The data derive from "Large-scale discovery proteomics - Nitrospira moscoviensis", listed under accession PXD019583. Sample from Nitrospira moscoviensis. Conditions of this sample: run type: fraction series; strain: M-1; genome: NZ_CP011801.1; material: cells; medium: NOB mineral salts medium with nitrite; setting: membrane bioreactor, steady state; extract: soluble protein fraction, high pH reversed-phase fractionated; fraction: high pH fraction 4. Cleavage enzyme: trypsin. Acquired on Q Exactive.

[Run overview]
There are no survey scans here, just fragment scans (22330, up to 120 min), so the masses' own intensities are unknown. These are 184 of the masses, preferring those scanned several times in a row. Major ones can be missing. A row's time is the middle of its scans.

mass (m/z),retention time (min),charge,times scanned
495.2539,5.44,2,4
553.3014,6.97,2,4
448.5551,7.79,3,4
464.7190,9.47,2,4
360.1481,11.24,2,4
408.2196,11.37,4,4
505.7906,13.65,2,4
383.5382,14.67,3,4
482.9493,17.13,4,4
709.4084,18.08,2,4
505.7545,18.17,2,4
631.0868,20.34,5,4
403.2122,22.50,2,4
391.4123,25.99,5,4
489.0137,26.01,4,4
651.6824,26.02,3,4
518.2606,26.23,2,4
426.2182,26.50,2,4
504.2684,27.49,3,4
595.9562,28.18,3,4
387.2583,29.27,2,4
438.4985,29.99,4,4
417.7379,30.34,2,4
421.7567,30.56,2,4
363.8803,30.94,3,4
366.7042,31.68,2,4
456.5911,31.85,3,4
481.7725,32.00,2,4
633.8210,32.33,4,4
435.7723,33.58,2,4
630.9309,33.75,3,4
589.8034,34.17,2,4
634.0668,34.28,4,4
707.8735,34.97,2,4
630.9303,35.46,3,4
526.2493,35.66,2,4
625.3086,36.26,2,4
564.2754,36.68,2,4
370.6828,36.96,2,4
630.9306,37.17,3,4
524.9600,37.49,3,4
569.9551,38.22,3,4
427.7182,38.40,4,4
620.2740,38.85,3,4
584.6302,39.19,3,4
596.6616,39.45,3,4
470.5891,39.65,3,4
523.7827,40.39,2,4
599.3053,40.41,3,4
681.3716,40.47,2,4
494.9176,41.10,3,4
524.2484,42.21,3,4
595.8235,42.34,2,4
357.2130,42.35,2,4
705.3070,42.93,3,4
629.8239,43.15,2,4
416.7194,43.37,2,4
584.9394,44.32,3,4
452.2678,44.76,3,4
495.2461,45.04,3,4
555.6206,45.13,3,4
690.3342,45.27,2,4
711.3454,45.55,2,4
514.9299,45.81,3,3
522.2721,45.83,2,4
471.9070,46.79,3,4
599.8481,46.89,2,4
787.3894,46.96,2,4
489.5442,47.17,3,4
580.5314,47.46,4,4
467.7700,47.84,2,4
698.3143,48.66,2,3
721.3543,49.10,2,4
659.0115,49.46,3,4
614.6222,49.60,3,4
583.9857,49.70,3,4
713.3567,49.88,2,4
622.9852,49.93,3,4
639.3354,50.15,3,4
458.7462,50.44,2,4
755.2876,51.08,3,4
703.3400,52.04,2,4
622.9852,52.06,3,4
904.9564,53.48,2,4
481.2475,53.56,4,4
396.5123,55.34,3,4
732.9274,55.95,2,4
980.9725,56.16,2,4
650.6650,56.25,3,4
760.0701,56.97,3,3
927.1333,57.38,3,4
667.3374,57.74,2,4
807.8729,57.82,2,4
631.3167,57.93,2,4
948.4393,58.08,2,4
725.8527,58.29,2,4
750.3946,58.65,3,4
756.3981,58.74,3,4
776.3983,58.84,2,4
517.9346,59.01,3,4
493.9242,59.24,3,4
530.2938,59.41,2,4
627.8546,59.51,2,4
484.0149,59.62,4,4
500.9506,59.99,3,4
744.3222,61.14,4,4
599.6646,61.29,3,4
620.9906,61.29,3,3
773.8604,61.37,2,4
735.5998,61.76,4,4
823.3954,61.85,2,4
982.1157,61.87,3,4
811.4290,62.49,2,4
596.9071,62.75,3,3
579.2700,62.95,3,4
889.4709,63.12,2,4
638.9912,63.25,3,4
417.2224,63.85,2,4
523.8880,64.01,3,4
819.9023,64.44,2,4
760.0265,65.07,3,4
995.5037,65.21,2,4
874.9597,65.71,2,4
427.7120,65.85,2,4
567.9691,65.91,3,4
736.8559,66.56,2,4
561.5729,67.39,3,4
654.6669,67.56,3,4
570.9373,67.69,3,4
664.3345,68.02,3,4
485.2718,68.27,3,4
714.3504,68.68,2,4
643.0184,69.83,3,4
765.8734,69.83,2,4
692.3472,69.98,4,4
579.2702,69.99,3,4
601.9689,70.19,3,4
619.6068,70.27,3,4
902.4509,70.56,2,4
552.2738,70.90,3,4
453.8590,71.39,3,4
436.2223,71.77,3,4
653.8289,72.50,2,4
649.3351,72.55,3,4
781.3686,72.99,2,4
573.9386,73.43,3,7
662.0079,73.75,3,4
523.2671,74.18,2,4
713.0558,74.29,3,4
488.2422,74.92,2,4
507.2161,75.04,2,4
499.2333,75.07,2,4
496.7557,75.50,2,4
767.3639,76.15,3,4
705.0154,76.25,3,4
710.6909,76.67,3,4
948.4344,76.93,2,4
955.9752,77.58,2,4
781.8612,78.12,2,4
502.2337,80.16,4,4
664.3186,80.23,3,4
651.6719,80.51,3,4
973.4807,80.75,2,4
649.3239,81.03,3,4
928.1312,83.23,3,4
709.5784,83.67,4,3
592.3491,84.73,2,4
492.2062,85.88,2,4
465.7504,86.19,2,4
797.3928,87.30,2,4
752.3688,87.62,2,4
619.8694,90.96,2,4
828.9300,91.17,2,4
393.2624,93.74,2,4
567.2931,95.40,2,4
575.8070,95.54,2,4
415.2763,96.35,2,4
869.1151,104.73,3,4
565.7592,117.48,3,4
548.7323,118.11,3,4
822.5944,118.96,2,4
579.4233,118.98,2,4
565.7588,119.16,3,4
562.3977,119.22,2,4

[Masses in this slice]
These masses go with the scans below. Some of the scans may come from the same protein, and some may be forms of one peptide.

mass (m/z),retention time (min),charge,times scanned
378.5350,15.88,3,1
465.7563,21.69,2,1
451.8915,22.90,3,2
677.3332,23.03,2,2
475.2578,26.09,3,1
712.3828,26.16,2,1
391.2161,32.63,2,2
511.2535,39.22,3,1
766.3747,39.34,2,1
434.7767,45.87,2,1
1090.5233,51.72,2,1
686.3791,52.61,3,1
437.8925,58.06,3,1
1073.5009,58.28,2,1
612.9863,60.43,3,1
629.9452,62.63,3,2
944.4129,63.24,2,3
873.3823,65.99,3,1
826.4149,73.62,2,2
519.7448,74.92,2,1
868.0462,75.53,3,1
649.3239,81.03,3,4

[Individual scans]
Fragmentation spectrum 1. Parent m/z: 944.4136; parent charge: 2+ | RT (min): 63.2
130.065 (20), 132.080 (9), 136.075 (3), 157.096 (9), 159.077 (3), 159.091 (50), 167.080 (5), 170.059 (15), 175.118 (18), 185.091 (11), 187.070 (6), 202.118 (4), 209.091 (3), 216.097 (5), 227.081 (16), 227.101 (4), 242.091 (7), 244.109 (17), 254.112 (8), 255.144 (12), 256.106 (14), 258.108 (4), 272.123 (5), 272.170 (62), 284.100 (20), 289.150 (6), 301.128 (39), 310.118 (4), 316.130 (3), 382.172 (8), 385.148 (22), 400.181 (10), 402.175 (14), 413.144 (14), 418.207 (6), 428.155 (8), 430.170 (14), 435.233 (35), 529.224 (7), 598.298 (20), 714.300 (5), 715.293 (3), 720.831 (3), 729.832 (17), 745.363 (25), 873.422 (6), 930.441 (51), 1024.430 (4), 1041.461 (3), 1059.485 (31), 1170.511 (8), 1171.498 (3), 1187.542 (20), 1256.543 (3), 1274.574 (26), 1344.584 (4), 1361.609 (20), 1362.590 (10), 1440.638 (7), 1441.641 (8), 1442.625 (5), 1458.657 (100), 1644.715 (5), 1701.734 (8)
Peak annotations:
175.118 y1 +R
272.170 y2 +P
435.233 y3 +Y
598.298 y4 +Y
745.363 y5 +F
873.422 y6 +Q
930.441 y7 +G
1059.485 y8 +E
1187.542 y9 +Q
1274.574 y10 +S
1361.609 y11 +S
1458.657 y12 +P
729.832 y12^2+
1644.715 y14 +GE
1701.734 y15 +G
244.109 b2 +WG
301.128 b3 +G
430.170 b4 +E
255.144 y2-NH3
418.207 y3-NH3
1170.511 y9-NH3
1344.584 y11-NH3
1440.638 y12-H2O
1441.641 y12-NH3
720.831 y12-H2O^2+
402.175 a4
157.096 PS-CO internal
159.077 GE-CO internal
167.080 PS-H2O internal
185.091 PS internal
187.070 GE internal
209.091 EP-H2O internal
216.097 SQ internal
227.101 EP internal
254.112 PSS-H2O internal
258.108 QE internal
272.123 PSS internal
400.181 PSSQ internal
529.224 PSSQE internal
136.075 immonium Y
159.091 immonium W
Peptide call: WGGEPSSQEGQFYYPR 99%

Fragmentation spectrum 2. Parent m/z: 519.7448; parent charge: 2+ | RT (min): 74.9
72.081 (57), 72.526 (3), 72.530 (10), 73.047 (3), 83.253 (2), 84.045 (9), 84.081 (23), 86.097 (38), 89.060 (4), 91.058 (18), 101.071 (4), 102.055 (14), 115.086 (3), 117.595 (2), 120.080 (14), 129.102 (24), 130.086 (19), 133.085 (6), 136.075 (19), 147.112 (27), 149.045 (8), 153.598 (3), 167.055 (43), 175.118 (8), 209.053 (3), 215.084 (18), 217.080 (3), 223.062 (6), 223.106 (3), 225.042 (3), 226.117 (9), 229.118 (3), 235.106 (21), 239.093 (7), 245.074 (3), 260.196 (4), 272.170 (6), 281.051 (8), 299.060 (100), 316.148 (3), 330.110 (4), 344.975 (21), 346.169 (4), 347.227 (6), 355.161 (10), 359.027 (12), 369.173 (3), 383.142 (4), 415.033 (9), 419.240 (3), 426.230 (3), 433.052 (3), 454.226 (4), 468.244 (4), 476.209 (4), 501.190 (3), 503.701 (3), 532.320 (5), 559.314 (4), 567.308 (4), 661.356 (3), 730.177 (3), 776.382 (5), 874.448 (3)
Peak annotations:
175.118 y1 +R
272.170 y2 +P
419.240 y3 +F
532.320 y4 +L
661.356 y5 +E
776.382 y6 +D
235.106 a2
84.045 immonium E-H2O
86.097 immonium L/I
102.055 immonium E
120.080 immonium F
Peptide call: DFDELFPR 90%

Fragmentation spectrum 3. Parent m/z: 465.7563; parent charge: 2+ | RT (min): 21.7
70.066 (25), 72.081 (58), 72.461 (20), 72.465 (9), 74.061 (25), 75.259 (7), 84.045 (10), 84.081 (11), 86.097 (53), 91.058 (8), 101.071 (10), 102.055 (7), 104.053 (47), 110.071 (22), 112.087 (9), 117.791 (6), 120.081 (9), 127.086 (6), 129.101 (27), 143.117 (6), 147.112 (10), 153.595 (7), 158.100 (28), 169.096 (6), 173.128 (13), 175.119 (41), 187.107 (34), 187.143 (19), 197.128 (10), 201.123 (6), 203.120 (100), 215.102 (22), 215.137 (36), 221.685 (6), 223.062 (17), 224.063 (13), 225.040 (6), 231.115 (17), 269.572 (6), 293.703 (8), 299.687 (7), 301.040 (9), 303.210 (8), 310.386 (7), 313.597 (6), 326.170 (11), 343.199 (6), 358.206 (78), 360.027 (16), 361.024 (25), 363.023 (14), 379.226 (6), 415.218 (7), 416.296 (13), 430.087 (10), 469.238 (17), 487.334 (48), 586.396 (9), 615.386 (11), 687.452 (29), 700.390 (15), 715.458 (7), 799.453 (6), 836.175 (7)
Peak annotations:
147.112 y1 +K
358.206 y4 +PGG
700.390 y7 +TIQ
799.453 y8 +V
231.115 b2 +MV
129.101 y1-H2O
187.107 y2-NH3
469.238 y5-NH3
203.120 a2
70.066 immonium P
72.081 immonium V
74.061 immonium T
84.045 immonium Q-NH3
84.081 immonium K-NH3
86.097 immonium L/I
101.071 immonium Q
104.053 immonium M
Peptide call: MVTIQPGGK 95%

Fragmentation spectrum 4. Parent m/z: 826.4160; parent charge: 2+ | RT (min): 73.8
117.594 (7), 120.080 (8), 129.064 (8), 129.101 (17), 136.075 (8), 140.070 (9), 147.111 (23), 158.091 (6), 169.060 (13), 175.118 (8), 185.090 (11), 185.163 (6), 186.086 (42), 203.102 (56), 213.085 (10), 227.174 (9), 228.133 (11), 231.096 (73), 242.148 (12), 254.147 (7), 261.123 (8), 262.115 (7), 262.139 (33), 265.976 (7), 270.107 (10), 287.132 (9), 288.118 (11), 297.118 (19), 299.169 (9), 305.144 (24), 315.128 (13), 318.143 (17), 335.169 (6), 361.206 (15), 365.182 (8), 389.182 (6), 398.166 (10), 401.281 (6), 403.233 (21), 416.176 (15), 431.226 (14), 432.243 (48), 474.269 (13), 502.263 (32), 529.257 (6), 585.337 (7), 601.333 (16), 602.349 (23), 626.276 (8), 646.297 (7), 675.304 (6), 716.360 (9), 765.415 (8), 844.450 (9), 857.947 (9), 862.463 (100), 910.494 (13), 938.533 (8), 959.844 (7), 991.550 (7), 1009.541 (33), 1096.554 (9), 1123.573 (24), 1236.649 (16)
Peak annotations:
147.111 y1 +K
262.139 y2 +D
361.206 y3 +V
432.243 y4 +A
602.349 y6 +GI
765.415 y7 +Y
862.463 y8 +P
1123.573 y10 +NF
1236.649 y11 +L
231.096 b2 +TE
288.118 b3 +G
416.176 b4 +Q
529.257 b5 +L
129.101 y1-H2O
844.450 y8-H2O
213.085 b2-H2O
270.107 b3-H2O
398.166 b4-H2O
626.276 b6-NH3
203.102 a2
158.091 GQ-CO internal
186.086 GQ internal
228.133 LN internal
242.148 QL internal
261.123 PY internal
262.115 NF internal
297.118 EGQ-H2O internal
299.169 GQL internal
315.128 EGQ internal
318.143 PYG internal
431.226 PYGI internal
502.263 PYGIA internal
601.333 PYGIAV internal
120.080 immonium F
136.075 immonium Y
Peptide call: TEGQLNFPYGIAVDK 99%

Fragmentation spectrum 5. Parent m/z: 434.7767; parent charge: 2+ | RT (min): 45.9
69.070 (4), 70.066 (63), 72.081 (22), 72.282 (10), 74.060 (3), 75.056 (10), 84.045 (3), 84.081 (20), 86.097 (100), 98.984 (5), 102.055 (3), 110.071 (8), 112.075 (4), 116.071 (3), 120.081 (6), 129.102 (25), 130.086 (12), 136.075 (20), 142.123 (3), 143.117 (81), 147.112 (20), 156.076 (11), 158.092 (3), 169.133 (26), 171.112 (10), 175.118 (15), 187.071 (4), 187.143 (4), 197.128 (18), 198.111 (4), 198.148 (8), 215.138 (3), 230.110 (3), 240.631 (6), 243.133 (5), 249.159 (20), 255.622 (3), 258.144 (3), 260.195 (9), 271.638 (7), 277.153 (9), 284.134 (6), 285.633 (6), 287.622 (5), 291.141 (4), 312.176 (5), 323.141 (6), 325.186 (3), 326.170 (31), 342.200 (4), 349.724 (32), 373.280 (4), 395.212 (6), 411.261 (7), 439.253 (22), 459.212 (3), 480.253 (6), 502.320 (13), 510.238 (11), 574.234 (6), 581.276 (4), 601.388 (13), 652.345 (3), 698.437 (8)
Peak annotations:
147.112 y1 +K
260.195 y2 +I
373.280 y3 +I
502.320 y4 +E
601.388 y5 +V
698.437 y6 +P
349.724 y6^2+
171.112 b2 +GI
129.102 y1-H2O
130.086 y1-NH3
143.117 a2
169.133 PV-CO internal
197.128 PV internal
215.138 EI-CO internal
243.133 EI internal
326.170 PVE internal
342.200 VEI internal
439.253 IPVE internal
70.066 immonium P
72.081 immonium V
84.045 immonium E-H2O
84.081 immonium K-NH3
86.097 immonium L/I
102.055 immonium E
Peptide call: GIPVEIIK 99%

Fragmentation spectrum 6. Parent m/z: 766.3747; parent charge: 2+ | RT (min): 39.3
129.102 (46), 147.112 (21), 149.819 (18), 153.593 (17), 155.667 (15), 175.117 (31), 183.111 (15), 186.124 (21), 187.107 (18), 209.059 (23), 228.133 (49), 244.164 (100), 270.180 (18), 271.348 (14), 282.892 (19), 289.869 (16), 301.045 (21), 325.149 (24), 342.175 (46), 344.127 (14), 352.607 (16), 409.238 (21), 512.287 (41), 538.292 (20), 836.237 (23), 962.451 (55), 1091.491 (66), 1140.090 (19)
Peak annotations:
175.117 y1 +R
512.287 y4 +THV
962.451 y8
1091.491 y9 +E
228.133 b2 +LN
342.175 b3 +N
325.149 b3-NH3
Peptide call: LNNVESFTDTHVR 99%

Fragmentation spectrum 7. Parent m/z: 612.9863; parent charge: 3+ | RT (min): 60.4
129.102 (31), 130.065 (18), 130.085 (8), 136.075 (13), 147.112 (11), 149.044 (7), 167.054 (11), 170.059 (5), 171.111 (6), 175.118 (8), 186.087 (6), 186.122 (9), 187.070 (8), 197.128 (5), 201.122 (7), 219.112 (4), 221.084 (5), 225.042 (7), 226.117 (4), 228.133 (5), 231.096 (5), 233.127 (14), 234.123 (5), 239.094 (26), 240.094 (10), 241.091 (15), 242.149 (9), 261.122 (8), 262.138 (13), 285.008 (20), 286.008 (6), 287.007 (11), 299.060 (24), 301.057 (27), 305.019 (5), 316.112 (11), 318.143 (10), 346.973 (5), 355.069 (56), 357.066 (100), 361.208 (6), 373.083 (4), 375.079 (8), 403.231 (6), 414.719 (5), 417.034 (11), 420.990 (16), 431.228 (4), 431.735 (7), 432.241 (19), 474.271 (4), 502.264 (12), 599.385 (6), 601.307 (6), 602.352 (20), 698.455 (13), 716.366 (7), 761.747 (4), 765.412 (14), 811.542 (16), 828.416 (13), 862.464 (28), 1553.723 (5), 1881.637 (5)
Compared with scan 4, this peptide measures about 185.12 Da heavier. The peaks in common include that scan's y1, y2, y3, y4, y6, y7 and y8.
Peak annotations:
147.112 y1 +K
262.138 y2 +D
361.208 y3 +V
432.241 y4 +A
602.352 y6 +GI
765.412 y7 +Y
862.464 y8 +P
431.735 y8^2+
186.122 b2 +GK
828.416 b8
414.719 b8^2+
129.102 y1-H2O
130.085 y1-NH3
242.149 GIA internal
318.143 PYG internal
431.228 PYGI internal
502.264 PYGIA internal
136.075 immonium Y
Peptide call: GKTEGQLNFPYGIAVDK 99%
Probable second peptide in the scan: ADEVIVTPLIR (2+, m/z 613.36): y1 175.118, b2 187.070, b3 316.112, y5 599.385, y6 698.455, y7 811.542

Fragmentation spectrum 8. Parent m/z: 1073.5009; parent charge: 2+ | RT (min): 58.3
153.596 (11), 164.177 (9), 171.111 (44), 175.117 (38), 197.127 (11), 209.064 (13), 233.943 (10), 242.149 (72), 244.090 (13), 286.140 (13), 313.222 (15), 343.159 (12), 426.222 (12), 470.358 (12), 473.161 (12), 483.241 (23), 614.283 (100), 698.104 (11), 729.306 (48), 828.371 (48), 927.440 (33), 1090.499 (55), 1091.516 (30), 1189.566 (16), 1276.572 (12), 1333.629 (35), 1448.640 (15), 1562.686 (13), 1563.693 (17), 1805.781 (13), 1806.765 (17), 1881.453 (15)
Peak annotations:
175.117 y1 +R
426.222 y3 +NH
483.241 y4 +G
614.283 y5 +M
729.306 y6 +D
828.371 y7 +V
927.440 y8 +V
1090.499 y9 +Y
1189.566 y10 +V
1333.629 y12 +GS
1448.640 y13 +D
1562.686 y14 +N
1805.781 y16 +DQ
171.111 b2 +GI
242.149 b3 +A
244.090 DQ internal
286.140 AVD internal
343.159 VDQ internal
473.161 DQND internal
1563.693 y14 13C
Peptide call: GIAVDQNDGSVYVVDMGNHR 99%

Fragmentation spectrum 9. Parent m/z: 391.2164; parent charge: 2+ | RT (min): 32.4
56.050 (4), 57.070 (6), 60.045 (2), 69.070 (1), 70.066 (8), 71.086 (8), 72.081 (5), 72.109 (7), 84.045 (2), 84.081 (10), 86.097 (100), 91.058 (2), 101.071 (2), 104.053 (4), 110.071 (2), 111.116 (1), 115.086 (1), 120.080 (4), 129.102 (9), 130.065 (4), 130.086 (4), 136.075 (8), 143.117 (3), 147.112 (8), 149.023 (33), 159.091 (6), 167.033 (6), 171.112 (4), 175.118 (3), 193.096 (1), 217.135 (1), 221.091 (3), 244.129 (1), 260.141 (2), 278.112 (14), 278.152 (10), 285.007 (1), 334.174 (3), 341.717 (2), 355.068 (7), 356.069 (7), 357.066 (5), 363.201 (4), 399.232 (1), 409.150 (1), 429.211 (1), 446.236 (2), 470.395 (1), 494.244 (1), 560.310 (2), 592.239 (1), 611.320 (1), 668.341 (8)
Peak annotations:
147.112 y1 +K
278.152 y2 +M
611.320 y5 +GYL
668.341 y6 +G
171.112 b2 +LG
129.102 y1-H2O
130.086 y1-NH3
260.141 y2-H2O
143.117 a2
193.096 GY-CO internal
221.091 GY internal
278.112 GGY internal
334.174 GYL internal
84.081 immonium K-NH3
86.097 immonium L/I
104.053 immonium M
136.075 immonium Y
Peptide call: LGGYLMK 95%

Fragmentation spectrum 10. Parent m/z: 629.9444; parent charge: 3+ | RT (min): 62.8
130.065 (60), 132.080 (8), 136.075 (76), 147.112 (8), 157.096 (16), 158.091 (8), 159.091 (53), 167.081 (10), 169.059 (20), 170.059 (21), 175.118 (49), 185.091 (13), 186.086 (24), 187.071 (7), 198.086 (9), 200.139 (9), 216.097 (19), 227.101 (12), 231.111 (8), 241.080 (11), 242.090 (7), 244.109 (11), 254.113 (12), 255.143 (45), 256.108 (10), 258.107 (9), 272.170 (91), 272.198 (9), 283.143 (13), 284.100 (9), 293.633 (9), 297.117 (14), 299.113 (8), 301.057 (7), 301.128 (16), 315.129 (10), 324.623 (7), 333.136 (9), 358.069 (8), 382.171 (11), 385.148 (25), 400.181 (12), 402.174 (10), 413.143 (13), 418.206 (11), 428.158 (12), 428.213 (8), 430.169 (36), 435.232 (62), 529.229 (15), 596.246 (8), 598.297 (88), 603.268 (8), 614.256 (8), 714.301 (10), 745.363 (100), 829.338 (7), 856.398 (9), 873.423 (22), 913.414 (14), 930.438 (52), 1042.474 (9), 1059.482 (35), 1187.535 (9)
Same neutral mass as scan 1, in a different charge state and at about the same time. Shared peaks include scan 1's y2, y3, y4, y5, y6, y7, y8 and y9.
Peak annotations:
175.118 y1 +R
272.170 y2 +P
435.232 y3 +Y
598.297 y4 +Y
745.363 y5 +F
873.423 y6 +Q
930.438 y7 +G
1059.482 y8 +E
1187.535 y9 +Q
244.109 b2 +WG
301.128 b3 +G
430.169 b4 +E
614.256 b6 +PS
829.338 b8 +SQ
158.091 y1-NH3
255.143 y2-NH3
418.206 y3-NH3
856.398 y6-NH3
913.414 y7-NH3
1042.474 y8-NH3
596.246 b6-H2O
402.174 a4
157.096 PS-CO internal
167.081 PS-H2O internal
169.059 GE-H2O internal
185.091 PS internal
186.086 GQ internal
187.071 GE internal
198.086 SQ-H2O internal
216.097 SQ internal
227.101 EP internal
258.107 QE internal
297.117 QEG-H2O internal
315.129 QEG internal
400.181 PSSQ internal
136.075 immonium Y
159.091 immonium W
Peptide call: WGGEPSSQEGQFYYPR 99%

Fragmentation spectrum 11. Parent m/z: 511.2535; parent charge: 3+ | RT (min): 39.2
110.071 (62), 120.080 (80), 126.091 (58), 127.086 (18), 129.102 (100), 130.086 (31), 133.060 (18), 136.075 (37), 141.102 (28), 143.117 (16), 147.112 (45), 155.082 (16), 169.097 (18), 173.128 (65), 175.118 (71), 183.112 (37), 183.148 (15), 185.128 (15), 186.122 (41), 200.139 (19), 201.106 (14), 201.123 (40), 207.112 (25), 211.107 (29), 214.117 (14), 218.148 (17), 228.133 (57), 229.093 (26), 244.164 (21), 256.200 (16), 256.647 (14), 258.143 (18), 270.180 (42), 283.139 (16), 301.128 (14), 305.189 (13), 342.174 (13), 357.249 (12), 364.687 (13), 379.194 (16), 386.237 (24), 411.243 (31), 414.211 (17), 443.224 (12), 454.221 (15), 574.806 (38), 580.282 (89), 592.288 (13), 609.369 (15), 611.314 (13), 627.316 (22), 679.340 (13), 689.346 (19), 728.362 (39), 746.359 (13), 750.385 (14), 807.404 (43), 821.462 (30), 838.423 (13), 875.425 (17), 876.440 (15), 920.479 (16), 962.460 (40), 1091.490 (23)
Same neutral mass as scan 6, in a different charge state and at about the same time. Recurring here: that scan's b2, b3, y1, y8 and y9.
Peak annotations:
175.118 y1 +R
411.243 y3 +HV
256.647 y4^2+ +T
627.316 y5 +D
728.362 y6 +T
364.687 y6^2+
875.425 y7 +F
962.460 y8 +S
1091.490 y9 +E
228.133 b2 +LN
342.174 b3 +N
211.107 b2-NH3
200.139 a2
110.071 immonium H
120.080 immonium F
Peptide call: LNNVESFTDTHVR 99%
Probable second peptide in the scan: AKENPAIGGIGSNFR (3+, m/z 510.94): b4 443.224, y5 580.282, y7 750.385, y8 807.404

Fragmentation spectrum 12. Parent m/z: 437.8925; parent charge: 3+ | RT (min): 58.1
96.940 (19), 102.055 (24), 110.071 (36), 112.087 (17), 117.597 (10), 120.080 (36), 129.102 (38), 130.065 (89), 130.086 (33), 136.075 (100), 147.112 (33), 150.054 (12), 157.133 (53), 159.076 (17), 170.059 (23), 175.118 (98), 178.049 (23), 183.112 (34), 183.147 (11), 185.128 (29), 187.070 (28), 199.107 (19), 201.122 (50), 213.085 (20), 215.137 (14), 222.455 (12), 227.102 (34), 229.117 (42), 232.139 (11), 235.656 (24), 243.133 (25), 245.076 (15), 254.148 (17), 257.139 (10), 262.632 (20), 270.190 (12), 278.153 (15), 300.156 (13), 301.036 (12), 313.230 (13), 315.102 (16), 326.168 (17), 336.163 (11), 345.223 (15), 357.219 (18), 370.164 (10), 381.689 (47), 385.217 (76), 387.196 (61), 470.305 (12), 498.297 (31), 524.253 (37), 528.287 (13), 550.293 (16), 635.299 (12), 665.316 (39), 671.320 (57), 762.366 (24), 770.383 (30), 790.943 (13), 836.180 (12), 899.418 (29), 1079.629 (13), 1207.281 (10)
Peak annotations:
175.118 y1 +R
387.196 y3 +PD
524.253 y4 +H
262.632 y4^2+
671.320 y5 +F
336.163 y5^2+
770.383 y6 +V
899.418 y7 +E
229.117 b2 +LD
300.156 b3 +A
370.164 y3-NH3
201.122 a2
102.055 immonium E
110.071 immonium H
112.087 immonium R-NH3
120.080 immonium F
Peptide call: LDALEVFHPDR 99%

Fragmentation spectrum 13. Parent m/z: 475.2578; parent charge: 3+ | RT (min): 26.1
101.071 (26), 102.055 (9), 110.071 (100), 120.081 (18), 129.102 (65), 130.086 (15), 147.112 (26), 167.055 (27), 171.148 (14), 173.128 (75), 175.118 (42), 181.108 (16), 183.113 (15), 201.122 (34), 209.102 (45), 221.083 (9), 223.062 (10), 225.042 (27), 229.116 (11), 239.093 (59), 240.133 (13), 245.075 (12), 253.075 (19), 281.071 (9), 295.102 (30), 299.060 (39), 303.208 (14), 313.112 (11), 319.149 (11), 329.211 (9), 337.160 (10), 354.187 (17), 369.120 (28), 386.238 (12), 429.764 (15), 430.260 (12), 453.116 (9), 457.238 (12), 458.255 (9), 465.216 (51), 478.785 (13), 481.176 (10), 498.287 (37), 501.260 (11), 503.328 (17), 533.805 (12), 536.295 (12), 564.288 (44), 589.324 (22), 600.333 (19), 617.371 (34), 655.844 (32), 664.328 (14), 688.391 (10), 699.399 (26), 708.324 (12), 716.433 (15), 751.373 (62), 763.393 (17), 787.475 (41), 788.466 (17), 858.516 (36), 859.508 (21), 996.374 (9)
Peak annotations:
175.118 y1 +R
303.208 y2 +K
503.328 y4 +SL
617.371 y5 +N
716.433 y6 +V
787.475 y7 +A
858.516 y8 +A
429.764 y8^2+
498.287 y9^2+ +H
533.805 y10^2+ +A
655.844 y12^2+ +DE
229.116 b2 +LD
319.149 b6^2+
708.324 b7 +A
600.333 y5-NH3
699.399 y6-NH3
589.324 y11-H2O^2+
201.122 a2
102.055 immonium E
110.071 immonium H
Peptide call: LDEAHAAVNSLKR 99%

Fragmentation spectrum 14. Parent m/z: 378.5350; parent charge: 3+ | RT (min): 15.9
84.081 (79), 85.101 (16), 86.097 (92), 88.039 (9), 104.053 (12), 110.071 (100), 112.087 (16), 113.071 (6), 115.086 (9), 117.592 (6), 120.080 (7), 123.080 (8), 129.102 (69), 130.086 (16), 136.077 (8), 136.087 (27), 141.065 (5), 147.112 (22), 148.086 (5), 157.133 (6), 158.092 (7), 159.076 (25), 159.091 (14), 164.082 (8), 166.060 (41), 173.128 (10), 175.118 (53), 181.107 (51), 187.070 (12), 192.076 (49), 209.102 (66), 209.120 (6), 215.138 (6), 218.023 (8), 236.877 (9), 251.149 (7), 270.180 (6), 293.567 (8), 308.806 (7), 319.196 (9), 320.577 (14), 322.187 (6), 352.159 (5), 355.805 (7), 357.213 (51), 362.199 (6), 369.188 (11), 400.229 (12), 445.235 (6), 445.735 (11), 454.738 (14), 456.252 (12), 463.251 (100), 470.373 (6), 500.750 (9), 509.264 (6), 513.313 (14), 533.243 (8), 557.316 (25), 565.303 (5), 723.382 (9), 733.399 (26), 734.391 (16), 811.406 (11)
Peak annotations:
175.118 y1 +R
557.316 y4 +PVW
357.213 y5^2+ +R
463.251 y7^2+ +PD
209.102 b2 +AH
158.092 y1-NH3
454.738 y7-NH3^2+
181.107 a2
369.188 PDR internal
565.303 PDRPV internal
88.039 immonium D
110.071 immonium H
112.087 immonium R-NH3
159.091 immonium W
Peptide call: AHPDRPVWR 75%

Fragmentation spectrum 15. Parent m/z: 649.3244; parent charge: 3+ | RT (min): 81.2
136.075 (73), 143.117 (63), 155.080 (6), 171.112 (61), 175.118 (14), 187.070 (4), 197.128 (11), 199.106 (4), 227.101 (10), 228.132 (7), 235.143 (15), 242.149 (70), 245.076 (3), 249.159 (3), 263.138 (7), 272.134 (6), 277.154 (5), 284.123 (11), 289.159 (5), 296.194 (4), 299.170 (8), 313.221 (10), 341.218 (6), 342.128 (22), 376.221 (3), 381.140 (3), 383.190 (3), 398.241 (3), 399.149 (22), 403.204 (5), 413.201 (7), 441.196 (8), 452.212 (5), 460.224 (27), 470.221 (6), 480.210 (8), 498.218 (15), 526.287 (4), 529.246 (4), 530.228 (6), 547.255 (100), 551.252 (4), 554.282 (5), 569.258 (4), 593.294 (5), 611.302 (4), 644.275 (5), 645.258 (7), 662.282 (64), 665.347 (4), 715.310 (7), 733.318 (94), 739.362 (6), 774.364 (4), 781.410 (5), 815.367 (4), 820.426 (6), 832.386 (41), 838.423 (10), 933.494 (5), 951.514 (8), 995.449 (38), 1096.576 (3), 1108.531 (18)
Peak annotations:
175.118 y1 +R
289.159 y2 +N
403.204 y3 +N
460.224 y4 +G
547.255 y5 +S
662.282 y6 +D
733.318 y7 +A
832.386 y8 +V
995.449 y9 +Y
1108.531 y10 +L
171.112 b2 +GL
242.149 b3 +A
341.218 b4 +V
398.241 b5 +G
739.362 b8 +PED
838.423 b9 +V
951.514 b10 +L
272.134 y2-NH3
529.246 y5-H2O
530.228 y5-NH3
644.275 y6-H2O
645.258 y6-NH3
715.310 y7-H2O
815.367 y8-NH3
933.494 b10-H2O
143.117 a2
313.221 a4
155.080 GP internal
187.070 AD internal
199.106 PE-CO internal
227.101 PE internal
228.132 AVG internal
235.143 YV-CO internal
245.076 ED internal
249.159 LY-CO internal
263.138 YV internal
277.154 LY internal
284.123 GPE internal
342.128 PED internal
376.221 VLY internal
383.190 VGPE internal
399.149 GPED internal
441.196 PEDV internal
554.282 PEDVL internal
136.075 immonium Y
Peptide call: GLAVGPEDVLYVADSGNNR 99%

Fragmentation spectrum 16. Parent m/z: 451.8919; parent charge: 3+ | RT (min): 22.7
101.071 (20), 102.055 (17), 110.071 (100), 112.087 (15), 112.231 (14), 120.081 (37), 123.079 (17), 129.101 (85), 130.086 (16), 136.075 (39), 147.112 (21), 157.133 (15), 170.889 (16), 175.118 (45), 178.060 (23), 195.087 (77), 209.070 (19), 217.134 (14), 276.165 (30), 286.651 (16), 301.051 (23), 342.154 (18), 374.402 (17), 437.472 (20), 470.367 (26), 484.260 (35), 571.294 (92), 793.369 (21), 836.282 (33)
Peak annotations:
175.118 y1 +R
276.165 y2 +T
484.260 y4 +AH
571.294 y5 +S
195.087 b2 +GH
342.154 b3 +F
101.071 immonium Q
102.055 immonium E
110.071 immonium H
112.087 immonium R-NH3
120.081 immonium F
Peptide call: GHFEQALSAHTR 99%

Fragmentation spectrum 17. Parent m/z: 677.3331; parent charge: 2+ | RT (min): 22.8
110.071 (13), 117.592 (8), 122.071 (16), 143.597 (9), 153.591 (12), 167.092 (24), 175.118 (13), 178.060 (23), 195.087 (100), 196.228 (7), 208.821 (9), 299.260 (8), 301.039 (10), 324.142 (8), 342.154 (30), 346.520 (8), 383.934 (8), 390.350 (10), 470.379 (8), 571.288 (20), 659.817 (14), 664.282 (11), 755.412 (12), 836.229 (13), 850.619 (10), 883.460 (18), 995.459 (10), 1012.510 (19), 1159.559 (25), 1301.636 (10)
The same neutral mass as scan 16, at another charge and at about the same time. Recurring here: scan 16's b2, b3, y1 and y5.
Peak annotations:
175.118 y1 +R
571.288 y5
755.412 y7 +AL
883.460 y8 +Q
1012.510 y9 +E
195.087 b2 +GH
342.154 b3 +F
324.142 b3-H2O
167.092 a2
110.071 immonium H
Peptide call: GHFEQALSAHTR 99%

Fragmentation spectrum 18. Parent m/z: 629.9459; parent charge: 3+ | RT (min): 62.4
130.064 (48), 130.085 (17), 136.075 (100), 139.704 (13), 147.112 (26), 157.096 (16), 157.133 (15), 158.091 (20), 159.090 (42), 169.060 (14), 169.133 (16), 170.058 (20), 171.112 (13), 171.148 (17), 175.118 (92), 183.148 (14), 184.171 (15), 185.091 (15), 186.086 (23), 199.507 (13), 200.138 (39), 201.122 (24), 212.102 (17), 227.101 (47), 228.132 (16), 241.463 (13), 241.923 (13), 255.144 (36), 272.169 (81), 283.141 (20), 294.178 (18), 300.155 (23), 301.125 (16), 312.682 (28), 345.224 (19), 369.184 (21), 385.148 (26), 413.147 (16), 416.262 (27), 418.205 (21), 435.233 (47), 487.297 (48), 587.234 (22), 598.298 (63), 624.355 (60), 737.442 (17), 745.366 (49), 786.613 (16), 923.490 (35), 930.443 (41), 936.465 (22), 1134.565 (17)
The same neutral mass as scan 1, at another charge. The peaks in common include scan 1's b3, y1, y2, y3, y4, y5 and y7.
Peak annotations:
175.118 y1 +R
272.169 y2 +P
435.233 y3 +Y
598.298 y4 +Y
745.366 y5 +F
930.443 y7 +GQ
301.125 b3 +WGG
158.091 y1-NH3
255.144 y2-NH3
418.205 y3-NH3
157.096 PS-CO internal
185.091 PS internal
186.086 GQ internal
227.101 EP internal
136.075 immonium Y
159.090 immonium W
Peptide call: WGGEPSSQEGQFYYPR 90%
Probable second peptide in the scan: RPDLLQAEQTLHAAVAR (3+, m/z 630.35): y3 345.224, b3 369.184, y4 416.262, y5 487.297, y6 624.355, y7 737.442, b8 923.490

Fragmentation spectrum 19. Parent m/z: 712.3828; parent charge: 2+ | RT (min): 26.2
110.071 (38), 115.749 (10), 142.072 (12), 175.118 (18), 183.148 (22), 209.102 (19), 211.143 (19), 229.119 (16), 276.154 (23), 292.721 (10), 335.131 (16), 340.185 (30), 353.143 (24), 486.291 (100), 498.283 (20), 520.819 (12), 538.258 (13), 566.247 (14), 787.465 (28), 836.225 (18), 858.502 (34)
Same neutral mass as scan 13, in a different charge state and at about the same time. The peaks in common include scan 13's y1, y7, y8 and y9^2+.
Peak annotations:
175.118 y1 +R
787.465 y7
858.502 y8 +A
498.283 y9^2+ +H
566.247 b5
486.291 y4-NH3
110.071 immonium H
Peptide call: LDEAHAAVNSLKR 90%

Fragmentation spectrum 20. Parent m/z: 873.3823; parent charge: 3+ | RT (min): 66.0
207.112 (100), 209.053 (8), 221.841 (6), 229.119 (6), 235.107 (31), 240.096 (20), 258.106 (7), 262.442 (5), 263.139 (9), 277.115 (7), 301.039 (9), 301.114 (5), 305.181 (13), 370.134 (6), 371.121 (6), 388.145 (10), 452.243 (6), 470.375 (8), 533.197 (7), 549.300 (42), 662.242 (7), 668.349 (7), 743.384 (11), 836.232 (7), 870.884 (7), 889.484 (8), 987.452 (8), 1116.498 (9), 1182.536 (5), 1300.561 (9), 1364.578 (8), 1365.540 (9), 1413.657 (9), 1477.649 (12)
Peak annotations:
305.181 y3 +GTK
452.243 y4 +F
549.300 y5 +P
743.384 y7 +GH
987.452 y9 +ED
1116.498 y10 +E
1364.578 y12 +TM(ox)
1477.649 y13 +L
235.107 b2 +SF
668.349 y6-H2O
1413.657 y13-CH4SO
207.112 a2
240.096 EQ-H2O internal
258.106 EQ internal
263.139 YV internal
277.115 FE internal
301.114 DGQ internal
388.145 QSDG internal
Peptide call: SFEQSDGQYVLTM(ox)EEDGHPFGTK 90%

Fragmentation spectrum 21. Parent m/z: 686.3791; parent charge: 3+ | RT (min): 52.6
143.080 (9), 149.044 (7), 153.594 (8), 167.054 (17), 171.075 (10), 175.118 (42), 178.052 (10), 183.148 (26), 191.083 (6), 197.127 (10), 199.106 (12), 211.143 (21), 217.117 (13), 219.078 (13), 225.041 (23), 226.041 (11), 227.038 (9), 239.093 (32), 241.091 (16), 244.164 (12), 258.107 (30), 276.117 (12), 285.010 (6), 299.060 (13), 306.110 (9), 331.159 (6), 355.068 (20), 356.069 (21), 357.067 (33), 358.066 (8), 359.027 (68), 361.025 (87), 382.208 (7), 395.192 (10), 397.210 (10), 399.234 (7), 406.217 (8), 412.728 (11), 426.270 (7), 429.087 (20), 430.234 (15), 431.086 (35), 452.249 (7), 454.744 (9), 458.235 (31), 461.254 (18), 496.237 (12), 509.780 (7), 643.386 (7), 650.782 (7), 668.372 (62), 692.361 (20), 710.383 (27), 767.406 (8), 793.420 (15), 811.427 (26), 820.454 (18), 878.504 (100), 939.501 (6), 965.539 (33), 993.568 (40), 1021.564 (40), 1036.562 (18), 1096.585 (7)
Peak annotations:
217.117 y2 +TP
1036.562 y10
399.234 b3 +LER
710.383 b6 +PVD
811.427 b7 +T
406.217 b7^2+
454.744 b8^2+ +P
1021.564 b9 +L
199.106 y2-H2O
426.270 y4-H2O
412.728 y8-H2O^2+
461.254 y9-H2O^2+
509.780 y10-H2O^2+
382.208 b3-NH3
793.420 b7-H2O
397.210 b7-H2O^2+
993.568 a9
395.192 PPAE internal
496.237 PPAET internal
Peptide call: LERPVDTPLPPAETPVKTP 90%
Probable second peptide in the scan: STSMSPLPIPADR (2+, m/z 686.35): y1 175.118, b3 276.117, y4 458.235, y6 668.372, y8 878.504, y9 965.539

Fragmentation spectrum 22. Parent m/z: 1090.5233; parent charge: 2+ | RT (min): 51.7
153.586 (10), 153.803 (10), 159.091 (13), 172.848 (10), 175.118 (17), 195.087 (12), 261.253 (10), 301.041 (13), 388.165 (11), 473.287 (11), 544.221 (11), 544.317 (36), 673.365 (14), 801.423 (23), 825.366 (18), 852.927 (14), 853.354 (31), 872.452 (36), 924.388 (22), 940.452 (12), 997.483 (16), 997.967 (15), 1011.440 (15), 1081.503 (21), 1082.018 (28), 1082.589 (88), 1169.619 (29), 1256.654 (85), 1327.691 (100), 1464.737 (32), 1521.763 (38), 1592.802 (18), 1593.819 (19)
Peak annotations:
175.118 y1 +R
473.287 y4 +GQL
544.317 y5 +A
673.365 y6 +E
801.423 y7 +Q
872.452 y8 +A
1082.589 y10 +PL
1169.619 y11 +S
1256.654 y12 +S
1327.691 y13 +A
1464.737 y14 +H
1521.763 y15 +G
1592.802 y16 +A
940.452 y19^2+ +SAE
997.483 y21^2+ +GG
388.165 b4
853.354 b9
924.388 b10 +A
1082.018 prec-NH3^2+
195.087 GH internal
159.091 immonium W
1593.819 y16 13C
Peptide call: WGGSAEAGHASSPLAQEAGQLR 99%

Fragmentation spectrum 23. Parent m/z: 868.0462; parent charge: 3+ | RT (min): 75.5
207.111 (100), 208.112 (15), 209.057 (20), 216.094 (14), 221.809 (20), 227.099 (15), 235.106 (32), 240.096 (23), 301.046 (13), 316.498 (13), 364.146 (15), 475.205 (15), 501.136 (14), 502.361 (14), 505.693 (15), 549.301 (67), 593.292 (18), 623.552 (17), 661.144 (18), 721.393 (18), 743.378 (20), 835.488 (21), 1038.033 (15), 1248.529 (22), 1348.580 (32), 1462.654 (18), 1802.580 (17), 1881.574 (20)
Relative to scan 20, this peptide measures about 16.01 Da lighter. Recurring here: that scan's b2, y5 and y7. Moved by the same mass: scan 20's y12 to 1348.580.
Peak annotations:
549.301 y5
743.378 y7 +GH
1348.580 y12
235.106 b2 +SF
364.146 b3 +E
207.111 a2
Peptide call: SFEQSDGQYVLTMEEDGHPFGTK 60%

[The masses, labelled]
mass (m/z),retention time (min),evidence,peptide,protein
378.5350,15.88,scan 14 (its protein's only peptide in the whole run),AHPDRPVWR (uncertain),"nusB, if the peptide is right (rests on one peptide)"
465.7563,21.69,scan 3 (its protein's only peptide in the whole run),MVTIQPGGK,Uncharacterized protein (A0A0K2GGG6) (rests on one peptide)
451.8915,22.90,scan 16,GHFEQALSAHTR,Uncharacterized protein (A0A0K2GEW9)
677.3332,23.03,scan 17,GHFEQALSAHTR,Uncharacterized protein (A0A0K2GEW9)
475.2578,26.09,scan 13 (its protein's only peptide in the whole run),LDEAHAAVNSLKR,Ribbon-helix-helix protein CopG domain-containing protein (A0A0K2GCN0) (rests on one peptide)
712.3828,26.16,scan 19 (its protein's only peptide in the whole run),LDEAHAAVNSLKR,Ribbon-helix-helix protein CopG domain-containing protein (A0A0K2GCN0) (rests on one peptide)
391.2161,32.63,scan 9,LGGYLMK,Putative NHL repeat protein (A0A0K2G9Z7)
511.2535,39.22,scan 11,LNNVESFTDTHVR,DUF3386 family protein (A0A0K2GCX5)
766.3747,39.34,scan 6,LNNVESFTDTHVR,DUF3386 family protein (A0A0K2GCX5)
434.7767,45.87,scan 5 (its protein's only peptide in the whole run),GIPVEIIK,hisG (rests on one peptide)
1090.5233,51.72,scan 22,WGGSAEAGHASSPLAQEAGQLR,Putative NHL repeat protein (A0A0K2G9Z7)
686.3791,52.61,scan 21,LERPVDTPLPPAETPVKTP,Putative general secretion pathway protein D (A0A0K2GJ26)
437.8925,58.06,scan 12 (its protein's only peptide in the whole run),LDALEVFHPDR,ffh (rests on one peptide)
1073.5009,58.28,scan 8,GIAVDQNDGSVYVVDMGNHR,Putative NHL repeat protein (A0A0K2G9Z7)
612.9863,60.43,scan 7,GKTEGQLNFPYGIAVDK,Putative NHL repeat protein (A0A0K2G9Z7)
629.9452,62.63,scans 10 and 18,WGGEPSSQEGQFYYPR,Putative NHL repeat protein (A0A0K2G9Z7)
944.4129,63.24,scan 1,WGGEPSSQEGQFYYPR,Putative NHL repeat protein (A0A0K2G9Z7)
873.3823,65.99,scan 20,SFEQSDGQYVLTM(ox)EEDGHPFGTK,DUF3386 family protein (A0A0K2GCX5)
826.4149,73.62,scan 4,TEGQLNFPYGIAVDK,Putative NHL repeat protein (A0A0K2G9Z7)
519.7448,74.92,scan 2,DFDELFPR,Uncharacterized protein (A0A0K2GEW9)
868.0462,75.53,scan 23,SFEQSDGQYVLTMEEDGHPFGTK (uncertain),"DUF3386 family protein (A0A0K2GCX5), if the peptide is right"
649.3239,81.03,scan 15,GLAVGPEDVLYVADSGNNR,Putative NHL repeat protein (A0A0K2G9Z7)

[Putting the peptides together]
- Scans 1, 4, 7, 8, 9, 10, 15, 18 and 22: 7 peptides of Putative NHL repeat protein (NITMOv2_1342, A0A0K2G9Z7). These scans cover residues 206-240, 404-420, 759-765, 829-848 and 866-887 of its 989 residues.
- Scans 2, 16 and 17: 2 peptides of Uncharacterized protein (NITMOv2_3097, A0A0K2GEW9). These scans cover residues 83-90 and 138-149 of its 262 residues.
- Scans 6, 11 and 20: 2 peptides of DUF3386 family protein (NITMOv2_2388, A0A0K2GCX5). These scans cover residues 91-113 and 179-191 of its 224 residues. Scan 23 may belong here too.